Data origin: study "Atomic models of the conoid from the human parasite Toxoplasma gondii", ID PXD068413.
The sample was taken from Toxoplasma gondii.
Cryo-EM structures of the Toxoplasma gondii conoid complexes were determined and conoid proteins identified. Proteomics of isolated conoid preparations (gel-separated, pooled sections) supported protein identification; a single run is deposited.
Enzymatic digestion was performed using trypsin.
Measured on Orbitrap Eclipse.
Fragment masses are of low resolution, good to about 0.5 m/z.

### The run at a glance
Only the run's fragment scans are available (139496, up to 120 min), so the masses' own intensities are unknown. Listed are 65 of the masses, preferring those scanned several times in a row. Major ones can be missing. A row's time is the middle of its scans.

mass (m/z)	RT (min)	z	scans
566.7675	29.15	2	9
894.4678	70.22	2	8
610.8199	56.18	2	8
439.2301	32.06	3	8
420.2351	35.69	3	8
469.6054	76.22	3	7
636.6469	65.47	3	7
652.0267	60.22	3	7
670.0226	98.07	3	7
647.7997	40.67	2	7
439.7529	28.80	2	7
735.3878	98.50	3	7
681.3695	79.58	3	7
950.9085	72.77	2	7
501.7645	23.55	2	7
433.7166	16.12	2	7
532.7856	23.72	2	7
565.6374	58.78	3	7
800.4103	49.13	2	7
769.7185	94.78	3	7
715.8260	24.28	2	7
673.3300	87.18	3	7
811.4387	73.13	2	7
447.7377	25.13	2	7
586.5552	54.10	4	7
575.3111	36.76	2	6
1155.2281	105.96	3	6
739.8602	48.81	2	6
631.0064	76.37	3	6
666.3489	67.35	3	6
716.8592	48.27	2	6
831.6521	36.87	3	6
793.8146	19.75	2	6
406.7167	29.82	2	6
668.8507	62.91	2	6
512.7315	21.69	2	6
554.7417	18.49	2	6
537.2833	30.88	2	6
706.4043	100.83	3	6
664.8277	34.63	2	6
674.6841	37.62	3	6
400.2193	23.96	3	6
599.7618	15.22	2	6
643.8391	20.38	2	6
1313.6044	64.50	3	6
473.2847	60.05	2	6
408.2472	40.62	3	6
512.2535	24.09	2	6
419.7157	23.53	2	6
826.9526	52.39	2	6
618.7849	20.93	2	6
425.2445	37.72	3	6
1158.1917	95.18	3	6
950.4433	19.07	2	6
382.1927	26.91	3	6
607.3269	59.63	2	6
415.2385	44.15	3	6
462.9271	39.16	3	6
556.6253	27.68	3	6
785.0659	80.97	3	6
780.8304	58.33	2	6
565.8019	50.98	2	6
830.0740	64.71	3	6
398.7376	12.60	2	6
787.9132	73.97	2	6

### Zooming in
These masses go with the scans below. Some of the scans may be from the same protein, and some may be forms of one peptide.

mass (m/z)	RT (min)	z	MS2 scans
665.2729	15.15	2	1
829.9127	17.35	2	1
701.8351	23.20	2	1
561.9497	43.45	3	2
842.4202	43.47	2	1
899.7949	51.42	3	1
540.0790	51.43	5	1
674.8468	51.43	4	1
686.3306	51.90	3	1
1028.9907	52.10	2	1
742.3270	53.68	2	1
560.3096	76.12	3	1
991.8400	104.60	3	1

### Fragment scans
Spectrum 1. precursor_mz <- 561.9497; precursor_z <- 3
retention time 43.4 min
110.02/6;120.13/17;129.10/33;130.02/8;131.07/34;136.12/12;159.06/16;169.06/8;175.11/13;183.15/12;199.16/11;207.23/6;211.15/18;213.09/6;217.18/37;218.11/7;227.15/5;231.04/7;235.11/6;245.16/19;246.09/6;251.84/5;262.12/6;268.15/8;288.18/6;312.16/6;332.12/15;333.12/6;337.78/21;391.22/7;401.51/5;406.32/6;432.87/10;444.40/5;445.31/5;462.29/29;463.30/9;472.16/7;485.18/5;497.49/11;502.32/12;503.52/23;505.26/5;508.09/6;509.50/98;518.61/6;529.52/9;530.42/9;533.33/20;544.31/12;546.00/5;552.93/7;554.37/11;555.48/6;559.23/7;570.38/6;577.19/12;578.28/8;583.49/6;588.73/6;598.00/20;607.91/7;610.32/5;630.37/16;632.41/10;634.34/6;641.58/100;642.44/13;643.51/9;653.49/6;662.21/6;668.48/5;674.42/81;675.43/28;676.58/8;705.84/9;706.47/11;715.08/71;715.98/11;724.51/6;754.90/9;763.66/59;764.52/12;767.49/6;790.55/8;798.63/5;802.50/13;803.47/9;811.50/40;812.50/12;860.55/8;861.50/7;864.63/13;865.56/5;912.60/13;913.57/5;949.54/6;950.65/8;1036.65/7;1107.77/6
Match: SAPFSSASFKPDTVSR (very high)
From: Uncharacterized protein (TGME49_319900, S8F9P9)
Peak assignments: 120.13: imm(F), 131.07: a2, 159.06: b2, 175.11: y1, 245.16: y2-NH3, 262.12: y2, 337.78: y6(2+), 432.87: b9-H2O(2+), 445.31: y4-NH3, 462.29: y4, 463.30: y4 isotope, 509.50: y14(3+), 554.37: y10(2+) or b11(2+), 577.19: b6 or y5, 598.00: y11(2+), 630.37: b7-H2O, 632.41: y12-H2O(2+), 641.58: y12(2+), 674.42: y6, 675.43: y6 isotope, 705.84: y13-H2O(2+), 715.08: y13(2+), 763.66: y14(2+), 802.50: y7, 949.54: y8, 1036.65: y9

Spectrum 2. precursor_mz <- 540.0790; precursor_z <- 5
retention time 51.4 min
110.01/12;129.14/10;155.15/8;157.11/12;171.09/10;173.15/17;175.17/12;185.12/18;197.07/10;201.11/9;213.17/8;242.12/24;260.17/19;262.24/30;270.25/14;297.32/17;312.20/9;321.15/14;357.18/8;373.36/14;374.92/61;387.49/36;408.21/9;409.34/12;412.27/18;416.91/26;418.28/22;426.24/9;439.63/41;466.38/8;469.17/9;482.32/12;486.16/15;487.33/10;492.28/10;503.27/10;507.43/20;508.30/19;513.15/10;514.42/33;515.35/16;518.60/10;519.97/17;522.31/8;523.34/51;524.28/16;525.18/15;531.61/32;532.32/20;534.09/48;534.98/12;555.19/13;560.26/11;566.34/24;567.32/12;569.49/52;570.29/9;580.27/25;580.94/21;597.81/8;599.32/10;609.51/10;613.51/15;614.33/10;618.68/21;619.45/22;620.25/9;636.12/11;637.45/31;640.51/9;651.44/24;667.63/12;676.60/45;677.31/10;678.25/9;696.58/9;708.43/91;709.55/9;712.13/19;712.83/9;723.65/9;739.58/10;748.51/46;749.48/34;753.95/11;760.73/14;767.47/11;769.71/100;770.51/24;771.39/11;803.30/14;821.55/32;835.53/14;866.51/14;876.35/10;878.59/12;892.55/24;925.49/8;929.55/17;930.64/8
Match: RLPFVGTSAHAVDADPGGLSPGAPNHR (very high)
From: Uncharacterized protein (TGME49_319900, S8F9P9)
Peak assignments: 110.01: imm(H), 175.17: y1, 270.25: b2, 312.20: y2, 374.92: y7(2+), 426.24: y3, 514.42: b4, 523.34: y4, 524.28: y4 isotope, 534.09: b10(2+), 569.49: b11(2+), 613.51: b5, 651.44: y6, 676.60: b13(2+) or y21(3+), 712.13: b14(2+), 748.51: y7, 769.71: b15(2+), 835.53: y8, 929.55: b9, 930.64: b9 isotope

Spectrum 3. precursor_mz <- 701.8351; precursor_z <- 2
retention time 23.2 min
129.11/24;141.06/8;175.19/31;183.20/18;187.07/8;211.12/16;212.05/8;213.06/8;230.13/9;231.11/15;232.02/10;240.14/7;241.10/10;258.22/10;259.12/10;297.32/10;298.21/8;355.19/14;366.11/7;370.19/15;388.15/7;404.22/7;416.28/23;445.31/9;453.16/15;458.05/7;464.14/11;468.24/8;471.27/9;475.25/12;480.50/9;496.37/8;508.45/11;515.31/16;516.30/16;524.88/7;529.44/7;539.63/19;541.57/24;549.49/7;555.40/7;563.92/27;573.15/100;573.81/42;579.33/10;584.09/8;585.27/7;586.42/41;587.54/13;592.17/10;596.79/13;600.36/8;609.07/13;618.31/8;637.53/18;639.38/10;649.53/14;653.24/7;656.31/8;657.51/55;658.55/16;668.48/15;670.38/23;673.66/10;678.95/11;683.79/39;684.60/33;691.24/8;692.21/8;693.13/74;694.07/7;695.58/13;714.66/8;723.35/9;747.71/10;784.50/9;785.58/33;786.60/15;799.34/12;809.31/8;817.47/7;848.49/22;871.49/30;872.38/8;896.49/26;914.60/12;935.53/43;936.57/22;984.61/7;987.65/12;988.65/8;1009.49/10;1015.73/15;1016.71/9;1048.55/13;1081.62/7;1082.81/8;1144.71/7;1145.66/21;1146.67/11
Match: ADAPLSM(+15.99)PEATQR (high)
From: Uncharacterized protein (TGME49_319900, S8F9P9)
Peak assignments: 175.19: y1, 187.07: b2, 230.13: a3, 240.14: b3-H2O, 258.22: b3, 355.19: b4, 404.22: y3, 468.24: b5, 475.25: y4, 524.88: y9(2+), 555.40: b6, 573.15: y10(2+), 609.07: y11(2+), 657.51: y12-H2O(2+), 693.13: parent-H2O(2+), 799.34: b8, 848.49: y7, 935.53: y8, 936.57: y8 isotope, 1048.55: y9, 1145.66: y10, 1146.67: y10 isotope

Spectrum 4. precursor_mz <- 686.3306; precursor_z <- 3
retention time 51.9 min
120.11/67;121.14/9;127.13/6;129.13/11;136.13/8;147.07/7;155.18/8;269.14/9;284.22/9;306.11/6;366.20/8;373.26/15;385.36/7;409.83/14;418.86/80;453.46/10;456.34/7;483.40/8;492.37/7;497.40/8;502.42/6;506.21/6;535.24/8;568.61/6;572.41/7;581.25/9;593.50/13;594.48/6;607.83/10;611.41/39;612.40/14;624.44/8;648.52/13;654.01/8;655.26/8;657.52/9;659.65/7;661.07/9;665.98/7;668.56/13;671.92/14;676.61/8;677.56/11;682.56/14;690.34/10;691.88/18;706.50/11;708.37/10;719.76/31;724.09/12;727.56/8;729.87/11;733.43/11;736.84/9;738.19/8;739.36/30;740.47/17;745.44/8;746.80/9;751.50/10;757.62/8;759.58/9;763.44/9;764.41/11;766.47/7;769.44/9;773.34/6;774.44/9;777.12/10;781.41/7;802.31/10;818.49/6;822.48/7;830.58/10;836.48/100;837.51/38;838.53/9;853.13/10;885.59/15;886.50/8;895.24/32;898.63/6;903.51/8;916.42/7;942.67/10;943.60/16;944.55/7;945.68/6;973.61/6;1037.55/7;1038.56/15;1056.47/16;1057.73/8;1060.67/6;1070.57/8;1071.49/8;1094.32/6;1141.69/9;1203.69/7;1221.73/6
Match: GGGPPSAGSTFASFPGAPETHK (very high)
From: Uncharacterized protein (TGME49_319900, S8F9P9)
Peak assignments: 120.11: imm(F), 129.13: y1-H2O, 147.07: y1, 269.14: b4, 284.22: y2, 366.20: b5, 385.36: y3, 418.86: y8(2+), 453.46: b6, 492.37: y9(2+), 497.40: y4-NH3, 581.25: b8, 611.41: y5, 612.40: y5 isotope, 648.52: y20(3+), 668.56: b9, 682.56: y6, 724.09: b17(2+), 739.36: y7, 740.47: y7 isotope, 751.50: b10-H2O, 763.44: b18-H2O(2+), 769.44: b10, 818.49: y8-H2O, 836.48: y8, 837.51: y8 isotope, 895.24: y18(2+), 916.42: b11, 943.60: y19(2+), 1070.57: y10, 1141.69: y11, 1203.69: b14-H2O, 1221.73: b14

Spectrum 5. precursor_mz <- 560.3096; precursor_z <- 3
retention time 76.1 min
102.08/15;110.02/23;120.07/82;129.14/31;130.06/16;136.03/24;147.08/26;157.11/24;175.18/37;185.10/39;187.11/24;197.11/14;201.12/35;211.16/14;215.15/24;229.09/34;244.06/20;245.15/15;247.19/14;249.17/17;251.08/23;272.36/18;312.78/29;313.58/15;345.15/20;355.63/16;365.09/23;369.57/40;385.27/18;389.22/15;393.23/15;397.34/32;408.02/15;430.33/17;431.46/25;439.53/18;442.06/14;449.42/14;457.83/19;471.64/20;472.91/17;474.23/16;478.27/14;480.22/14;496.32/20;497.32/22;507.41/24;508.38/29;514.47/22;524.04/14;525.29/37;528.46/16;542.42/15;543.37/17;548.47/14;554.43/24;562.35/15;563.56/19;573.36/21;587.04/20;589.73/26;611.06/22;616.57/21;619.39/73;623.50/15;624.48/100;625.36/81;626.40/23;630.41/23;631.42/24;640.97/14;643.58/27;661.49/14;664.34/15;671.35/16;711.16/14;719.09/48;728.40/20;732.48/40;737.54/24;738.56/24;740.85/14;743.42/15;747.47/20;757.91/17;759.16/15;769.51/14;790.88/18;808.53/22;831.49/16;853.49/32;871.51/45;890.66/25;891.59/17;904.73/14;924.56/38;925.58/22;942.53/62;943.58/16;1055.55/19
Match: ELDREIDALVQHLK (very high)
From: Uncharacterized protein (TGME49_319900, S8F9P9)
Peak assignments: 129.14: y1-H2O, 369.57: y6(2+), 397.34: y3, 496.32: b4-H2O, 497.32: b4-NH3, 507.41: y4-H2O, 508.38: y4-NH3, 525.29: y4, 528.46: b9(2+), 624.48: y5, 661.49: y11(2+), 719.09: y12(2+), 737.54: y6, 808.53: y7, 853.49: b7-H2O, 871.51: b7, 924.56: b8-H2O, 925.58: b8-H2O isotope, 942.53: b8, 943.58: b8 isotope, 1055.55: b9

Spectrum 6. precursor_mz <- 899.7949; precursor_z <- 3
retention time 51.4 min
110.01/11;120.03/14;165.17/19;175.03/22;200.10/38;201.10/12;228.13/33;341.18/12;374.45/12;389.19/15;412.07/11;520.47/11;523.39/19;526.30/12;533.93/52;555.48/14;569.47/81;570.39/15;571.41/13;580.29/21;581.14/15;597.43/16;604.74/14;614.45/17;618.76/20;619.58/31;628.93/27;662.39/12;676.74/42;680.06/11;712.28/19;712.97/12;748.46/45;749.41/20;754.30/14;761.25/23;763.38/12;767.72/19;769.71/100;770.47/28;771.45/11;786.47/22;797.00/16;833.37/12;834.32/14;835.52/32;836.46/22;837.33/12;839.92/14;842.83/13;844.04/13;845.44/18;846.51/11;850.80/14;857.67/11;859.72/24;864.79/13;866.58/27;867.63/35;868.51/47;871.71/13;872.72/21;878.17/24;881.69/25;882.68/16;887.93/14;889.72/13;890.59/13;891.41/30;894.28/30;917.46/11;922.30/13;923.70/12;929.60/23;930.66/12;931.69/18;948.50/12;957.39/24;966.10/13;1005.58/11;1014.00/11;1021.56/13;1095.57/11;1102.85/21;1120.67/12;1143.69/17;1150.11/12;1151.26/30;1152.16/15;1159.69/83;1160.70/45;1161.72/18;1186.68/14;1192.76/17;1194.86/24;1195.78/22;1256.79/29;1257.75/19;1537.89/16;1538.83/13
Match: RLPFVGTSAHAVDADPGGLSPGAPNHR as its M+1 isotope (very high)
From: Uncharacterized protein (TGME49_319900, S8F9P9)
Peak assignments: 110.01: imm(H), 120.03: imm(F), 175.03: y1, 523.39: y4, 533.93: b10(2+), 569.47: b11(2+), 676.74: b13(2+) or y21(3+), 712.28: b14(2+), 748.46: y7, 749.41: y7 isotope, 769.71: b15(2+), 835.52: y8, 929.60: b9, 930.66: b9 isotope, 931.69: b19(2+), 948.50: y9, 1005.58: y10, 1014.00: y21(2+), 1120.67: b11-NH3, 1159.69: y12, 1160.70: y12 isotope, 1537.89: b15, 1538.83: b15 isotope

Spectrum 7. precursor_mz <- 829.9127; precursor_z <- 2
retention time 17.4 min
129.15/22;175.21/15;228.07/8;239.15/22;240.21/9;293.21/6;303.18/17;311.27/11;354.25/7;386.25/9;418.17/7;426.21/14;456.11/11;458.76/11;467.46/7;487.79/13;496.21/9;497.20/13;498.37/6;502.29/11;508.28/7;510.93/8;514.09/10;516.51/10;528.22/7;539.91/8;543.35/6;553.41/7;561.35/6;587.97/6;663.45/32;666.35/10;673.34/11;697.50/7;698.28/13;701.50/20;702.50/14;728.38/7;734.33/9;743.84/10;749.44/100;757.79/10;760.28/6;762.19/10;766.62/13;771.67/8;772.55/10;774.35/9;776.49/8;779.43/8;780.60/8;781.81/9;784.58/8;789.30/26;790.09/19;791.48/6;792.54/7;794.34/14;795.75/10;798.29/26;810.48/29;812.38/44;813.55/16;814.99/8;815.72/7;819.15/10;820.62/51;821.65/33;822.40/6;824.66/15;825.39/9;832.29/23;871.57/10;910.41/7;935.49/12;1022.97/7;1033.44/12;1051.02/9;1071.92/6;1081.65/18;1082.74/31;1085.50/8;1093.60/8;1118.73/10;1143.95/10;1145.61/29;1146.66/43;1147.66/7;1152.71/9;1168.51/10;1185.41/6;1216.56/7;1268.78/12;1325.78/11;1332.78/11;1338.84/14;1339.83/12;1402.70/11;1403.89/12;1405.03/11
Compared with scan 3, the neutral mass is about 256.16 Da heavier. The peaks in common include that scan's y1, y8 and y10. Moved by the same mass: that scan's b3 to 514.09 (b5 here).
Match: QKADAPLSM(+15.99)PEATQR (very high)
From: Uncharacterized protein (TGME49_319900, S8F9P9)
Peak assignments: 175.21: y1, 239.15: b2-H2O, 303.18: y2, 311.27: b3-NH3, 386.25: y3-H2O, 426.21: b4-NH3, 496.21: b5-H2O, 497.20: b5-NH3, 514.09: b5, 666.35: y12(2+), 701.50: y6, 820.62: parent-H2O(2+), 935.49: y8, 1145.61: y10, 1216.56: y11, 1338.84: b13-H2O, 1339.83: b13-H2O isotope, 1402.70: y13

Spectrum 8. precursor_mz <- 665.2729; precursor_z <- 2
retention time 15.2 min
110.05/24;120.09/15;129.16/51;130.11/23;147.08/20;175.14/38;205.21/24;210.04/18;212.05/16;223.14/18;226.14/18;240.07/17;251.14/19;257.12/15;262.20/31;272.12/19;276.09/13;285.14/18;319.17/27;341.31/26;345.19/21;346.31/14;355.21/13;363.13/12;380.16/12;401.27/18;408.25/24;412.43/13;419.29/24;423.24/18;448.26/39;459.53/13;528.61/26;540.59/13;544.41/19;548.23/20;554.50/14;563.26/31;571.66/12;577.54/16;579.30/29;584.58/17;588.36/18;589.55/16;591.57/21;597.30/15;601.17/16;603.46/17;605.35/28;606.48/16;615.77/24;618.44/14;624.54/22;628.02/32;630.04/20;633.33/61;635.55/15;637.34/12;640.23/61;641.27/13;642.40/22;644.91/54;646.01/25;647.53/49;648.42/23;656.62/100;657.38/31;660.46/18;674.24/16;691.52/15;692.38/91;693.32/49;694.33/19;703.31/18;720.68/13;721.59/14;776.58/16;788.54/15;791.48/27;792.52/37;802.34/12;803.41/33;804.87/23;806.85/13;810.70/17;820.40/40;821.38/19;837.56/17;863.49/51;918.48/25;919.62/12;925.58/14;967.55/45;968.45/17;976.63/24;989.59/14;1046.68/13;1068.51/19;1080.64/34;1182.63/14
Match: M(+15.99)GGTFQEDGESR (very high)
From: Uncharacterized protein (TGME49_319900, S8F9P9)
Peak assignments: 175.14: y1, 205.21: b2, 262.20: y2, 345.19: b4-H2O, 363.13: b4, 448.26: y4, 563.26: y5, 656.62: parent-H2O(2+), 692.38: y6, 693.32: y6 isotope, 802.34: y7-H2O, 820.40: y7, 821.38: y7 isotope, 967.55: y8, 968.45: y8 isotope, 1068.51: y9, 1182.63: y11

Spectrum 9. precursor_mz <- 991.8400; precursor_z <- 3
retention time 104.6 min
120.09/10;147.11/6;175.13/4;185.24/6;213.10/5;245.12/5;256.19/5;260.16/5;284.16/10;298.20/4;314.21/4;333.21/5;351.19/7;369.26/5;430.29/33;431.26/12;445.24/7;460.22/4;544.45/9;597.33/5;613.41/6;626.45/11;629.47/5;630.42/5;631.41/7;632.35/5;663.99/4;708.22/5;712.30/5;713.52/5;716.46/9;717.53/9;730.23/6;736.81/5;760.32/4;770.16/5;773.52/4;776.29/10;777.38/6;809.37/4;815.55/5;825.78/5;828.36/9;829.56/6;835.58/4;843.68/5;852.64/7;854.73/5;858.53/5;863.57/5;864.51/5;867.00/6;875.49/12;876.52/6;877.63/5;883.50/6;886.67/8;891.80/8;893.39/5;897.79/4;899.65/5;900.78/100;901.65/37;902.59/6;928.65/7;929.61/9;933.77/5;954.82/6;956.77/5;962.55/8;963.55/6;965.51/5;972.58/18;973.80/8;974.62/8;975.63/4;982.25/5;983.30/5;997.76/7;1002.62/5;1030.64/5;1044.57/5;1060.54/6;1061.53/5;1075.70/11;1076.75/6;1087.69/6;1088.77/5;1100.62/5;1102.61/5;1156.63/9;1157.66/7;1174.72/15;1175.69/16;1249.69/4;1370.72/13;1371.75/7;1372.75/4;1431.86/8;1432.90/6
Match: VLSPFSPEAFVPPSSPSFQASTSPVPWK (very high)
From: Uncharacterized protein (TGME49_319900, S8F9P9)
Peak assignments: 120.09: imm(F), 185.24: a2, 333.21: y2, 430.29: y3, 431.26: y3 isotope, 544.45: b5, 613.41: b6-H2O, 626.45: y5, 631.41: b6, 713.52: y6, 716.46: y13(2+), 891.80: y17-H2O(2+), 900.78: y17(2+), 972.58: y9, 1075.70: b10, 1076.75: b10 isotope, 1100.62: y10, 1156.63: b11-H2O, 1157.66: b11-H2O isotope, 1174.72: b11 or b23(2+), 1431.86: y13, 1432.90: y13 isotope

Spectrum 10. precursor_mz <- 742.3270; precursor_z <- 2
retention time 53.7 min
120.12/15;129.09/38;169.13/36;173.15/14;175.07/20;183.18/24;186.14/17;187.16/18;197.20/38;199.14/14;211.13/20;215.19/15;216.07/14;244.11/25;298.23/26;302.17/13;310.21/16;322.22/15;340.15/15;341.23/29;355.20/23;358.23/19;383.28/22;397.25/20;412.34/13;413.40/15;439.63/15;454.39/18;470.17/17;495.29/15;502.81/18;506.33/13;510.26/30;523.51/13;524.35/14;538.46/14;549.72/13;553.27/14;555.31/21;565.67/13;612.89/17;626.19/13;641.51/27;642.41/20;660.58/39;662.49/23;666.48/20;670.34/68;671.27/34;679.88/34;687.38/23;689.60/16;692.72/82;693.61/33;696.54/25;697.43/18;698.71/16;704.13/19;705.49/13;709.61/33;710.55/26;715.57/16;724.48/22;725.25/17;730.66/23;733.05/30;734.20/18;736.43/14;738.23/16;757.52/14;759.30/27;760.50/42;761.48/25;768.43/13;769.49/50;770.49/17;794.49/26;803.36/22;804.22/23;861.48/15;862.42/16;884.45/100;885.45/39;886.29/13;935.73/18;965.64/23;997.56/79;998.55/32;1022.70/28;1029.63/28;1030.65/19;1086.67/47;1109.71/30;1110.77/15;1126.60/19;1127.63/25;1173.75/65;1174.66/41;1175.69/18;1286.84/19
Match: GDANELDVC(+57.02)STFR (very high)
From: Uncharacterized protein (TGME49_319900, S8F9P9)
Peak assignments: 120.12: imm(F), 173.15: b2, 175.07: y1, 244.11: b3, 322.22: y2, 340.15: b4-H2O, 341.23: b4-NH3, 358.23: b4, 470.17: b5-NH3, 510.26: y4, 670.34: y5, 671.27: y5 isotope, 769.49: y6, 770.49: y6 isotope, 884.45: y7, 885.45: y7 isotope, 997.56: y8, 998.55: y8 isotope, 1126.60: y9

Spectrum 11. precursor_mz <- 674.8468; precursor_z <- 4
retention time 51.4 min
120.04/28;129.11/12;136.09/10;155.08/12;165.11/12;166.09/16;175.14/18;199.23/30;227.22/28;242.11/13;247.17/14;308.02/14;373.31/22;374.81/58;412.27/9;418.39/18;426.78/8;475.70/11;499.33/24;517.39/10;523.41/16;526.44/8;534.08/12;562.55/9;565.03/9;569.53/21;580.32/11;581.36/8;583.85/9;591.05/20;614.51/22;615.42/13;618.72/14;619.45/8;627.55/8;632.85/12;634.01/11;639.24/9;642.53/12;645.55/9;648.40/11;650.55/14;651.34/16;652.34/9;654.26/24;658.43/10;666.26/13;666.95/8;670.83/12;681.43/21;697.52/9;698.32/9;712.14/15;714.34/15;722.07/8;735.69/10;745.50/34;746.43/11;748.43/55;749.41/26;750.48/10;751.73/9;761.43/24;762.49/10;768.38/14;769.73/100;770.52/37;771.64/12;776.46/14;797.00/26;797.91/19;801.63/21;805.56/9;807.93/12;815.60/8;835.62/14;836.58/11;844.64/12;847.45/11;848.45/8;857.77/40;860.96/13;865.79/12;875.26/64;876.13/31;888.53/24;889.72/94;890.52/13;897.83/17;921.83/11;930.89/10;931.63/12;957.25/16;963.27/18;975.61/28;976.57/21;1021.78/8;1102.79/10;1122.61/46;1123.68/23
Same neutral mass as scan 2, at another charge and at about the same time. Recurring here: that scan's b11(2+), b14(2+), b15(2+), y1, y4, y6, y7 and y7(2+).
Match: RLPFVGTSAHAVDADPGGLSPGAPNHR (very high)
From: Uncharacterized protein (TGME49_319900, S8F9P9)
Peak assignments: 120.04: imm(F), 129.11: a1, 175.14: y1, 242.11: a2, 374.81: y7(2+), 523.41: y4, 569.53: b11(2+), 651.34: y6, 712.14: b14(2+), 748.43: y7, 749.41: y7 isotope, 769.73: b15(2+), 875.26: b18(2+), 931.63: b19(2+)

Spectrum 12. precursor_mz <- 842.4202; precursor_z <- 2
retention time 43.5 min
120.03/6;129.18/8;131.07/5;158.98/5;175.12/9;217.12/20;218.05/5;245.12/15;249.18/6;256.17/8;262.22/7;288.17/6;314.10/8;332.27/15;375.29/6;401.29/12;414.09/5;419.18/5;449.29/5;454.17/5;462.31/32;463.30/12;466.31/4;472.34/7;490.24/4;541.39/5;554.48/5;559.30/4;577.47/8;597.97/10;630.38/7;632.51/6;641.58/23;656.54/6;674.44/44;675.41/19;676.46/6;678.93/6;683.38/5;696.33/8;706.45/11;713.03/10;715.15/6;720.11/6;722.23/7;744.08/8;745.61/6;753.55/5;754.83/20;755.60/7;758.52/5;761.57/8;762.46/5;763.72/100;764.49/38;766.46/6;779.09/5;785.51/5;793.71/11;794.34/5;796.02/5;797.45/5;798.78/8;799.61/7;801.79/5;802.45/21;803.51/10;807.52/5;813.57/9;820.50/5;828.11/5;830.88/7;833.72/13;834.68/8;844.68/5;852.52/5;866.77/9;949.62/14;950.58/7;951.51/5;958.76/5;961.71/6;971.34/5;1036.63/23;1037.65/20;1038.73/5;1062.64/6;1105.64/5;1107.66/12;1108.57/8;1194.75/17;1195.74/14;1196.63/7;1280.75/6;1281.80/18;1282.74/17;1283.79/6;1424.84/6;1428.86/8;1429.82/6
Same neutral mass as scan 1, at another charge and at about the same time. The peaks in common include scan 1's y4, y6, y7, y8, y9, y11(2+), y12(2+) and y14(2+).
Match: SAPFSSASFKPDTVSR (very high)
From: Uncharacterized protein (TGME49_319900, S8F9P9)
Peak assignments: 131.07: a2, 175.12: y1, 245.12: y2-NH3, 256.17: b3, 262.22: y2, 375.29: a4, 462.31: y4, 463.30: y4 isotope, 472.34: b5-H2O, 490.24: b5, 577.47: y5 or b6, 597.97: y11(2+), 630.38: b7-H2O, 641.58: y12(2+), 674.44: y6, 675.41: y6 isotope, 763.72: y14(2+), 785.51: y7-NH3, 802.45: y7, 803.51: y7 isotope, 833.72: parent-H2O(2+), 949.62: y8, 950.58: y8 isotope, 1036.63: y9, 1107.66: y10 or b11, 1194.75: y11, 1195.74: y11 isotope, 1281.80: y12, 1282.74: y12 isotope, 1428.86: y13, 1429.82: y13 isotope

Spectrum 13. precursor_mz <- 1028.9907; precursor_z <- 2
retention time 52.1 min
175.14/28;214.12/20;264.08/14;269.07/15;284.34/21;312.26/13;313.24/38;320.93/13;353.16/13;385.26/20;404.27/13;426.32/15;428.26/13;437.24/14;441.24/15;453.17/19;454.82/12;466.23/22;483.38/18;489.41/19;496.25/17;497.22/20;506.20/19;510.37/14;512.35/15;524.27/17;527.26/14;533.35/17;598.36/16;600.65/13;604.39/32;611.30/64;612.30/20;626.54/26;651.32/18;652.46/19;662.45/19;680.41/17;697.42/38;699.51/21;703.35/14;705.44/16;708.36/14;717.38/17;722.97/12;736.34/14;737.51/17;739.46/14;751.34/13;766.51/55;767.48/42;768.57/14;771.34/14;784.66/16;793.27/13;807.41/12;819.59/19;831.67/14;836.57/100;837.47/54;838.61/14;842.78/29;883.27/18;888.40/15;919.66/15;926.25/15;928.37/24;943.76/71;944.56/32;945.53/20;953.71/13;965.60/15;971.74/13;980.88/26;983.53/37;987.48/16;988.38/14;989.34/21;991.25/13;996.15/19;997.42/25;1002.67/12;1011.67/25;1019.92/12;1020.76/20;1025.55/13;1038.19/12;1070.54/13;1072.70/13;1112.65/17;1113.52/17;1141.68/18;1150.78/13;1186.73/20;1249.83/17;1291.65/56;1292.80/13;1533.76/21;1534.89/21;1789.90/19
The same neutral mass as scan 4, at another charge and at about the same time. Shared peaks include scan 4's y2, y3, y5, y7, y8, y10, y11 and y19(2+).
Match: GGGPPSAGSTFASFPGAPETHK (very high)
From: Uncharacterized protein (TGME49_319900, S8F9P9)
Peak assignments: 269.07: b4, 284.34: y2, 385.26: y3, 453.17: b6, 496.25: a7 or y4-H2O, 497.22: y4-NH3, 506.20: b7-H2O, 524.27: b7, 611.30: y5, 612.30: y5 isotope, 739.46: y7, 751.34: b10-H2O, 836.57: y8, 837.47: y8 isotope, 943.76: y19(2+), 983.53: y9, 987.48: b12, 1019.92: parent-H2O(2+), 1070.54: y10, 1141.68: y11, 1533.76: y15, 1534.89: y15 isotope

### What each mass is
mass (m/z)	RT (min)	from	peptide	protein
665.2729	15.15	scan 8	M(+15.99)GGTFQEDGESR	Uncharacterized protein (S8F9P9)
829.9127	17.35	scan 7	QKADAPLSM(+15.99)PEATQR	Uncharacterized protein (S8F9P9)
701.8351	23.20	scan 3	ADAPLSM(+15.99)PEATQR	Uncharacterized protein (S8F9P9)
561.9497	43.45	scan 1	SAPFSSASFKPDTVSR	Uncharacterized protein (S8F9P9)
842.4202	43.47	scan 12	SAPFSSASFKPDTVSR	Uncharacterized protein (S8F9P9)
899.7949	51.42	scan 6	RLPFVGTSAHAVDADPGGLSPGAPNHR as its M+1 isotope	Uncharacterized protein (S8F9P9)
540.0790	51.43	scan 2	RLPFVGTSAHAVDADPGGLSPGAPNHR	Uncharacterized protein (S8F9P9)
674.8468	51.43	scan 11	RLPFVGTSAHAVDADPGGLSPGAPNHR	Uncharacterized protein (S8F9P9)
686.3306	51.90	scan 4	GGGPPSAGSTFASFPGAPETHK	Uncharacterized protein (S8F9P9)
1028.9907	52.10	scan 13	GGGPPSAGSTFASFPGAPETHK	Uncharacterized protein (S8F9P9)
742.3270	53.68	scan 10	GDANELDVC(+57.02)STFR	Uncharacterized protein (S8F9P9)
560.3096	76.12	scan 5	ELDREIDALVQHLK	Uncharacterized protein (S8F9P9)
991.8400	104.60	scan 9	VLSPFSPEAFVPPSSPSFQASTSPVPWK	Uncharacterized protein (S8F9P9)

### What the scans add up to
- Scans 1, 2, 3, 4, 5, 6, 7, 8, 9, 10, 11, 12 and 13: 9 peptides of Uncharacterized protein (TGME49_319900, S8F9P9). These scans cover residues 2106-2117, 2149-2177, 2181-2224, 2251-2263, 2339-2360 and 2395-2421 of its 2425 residues.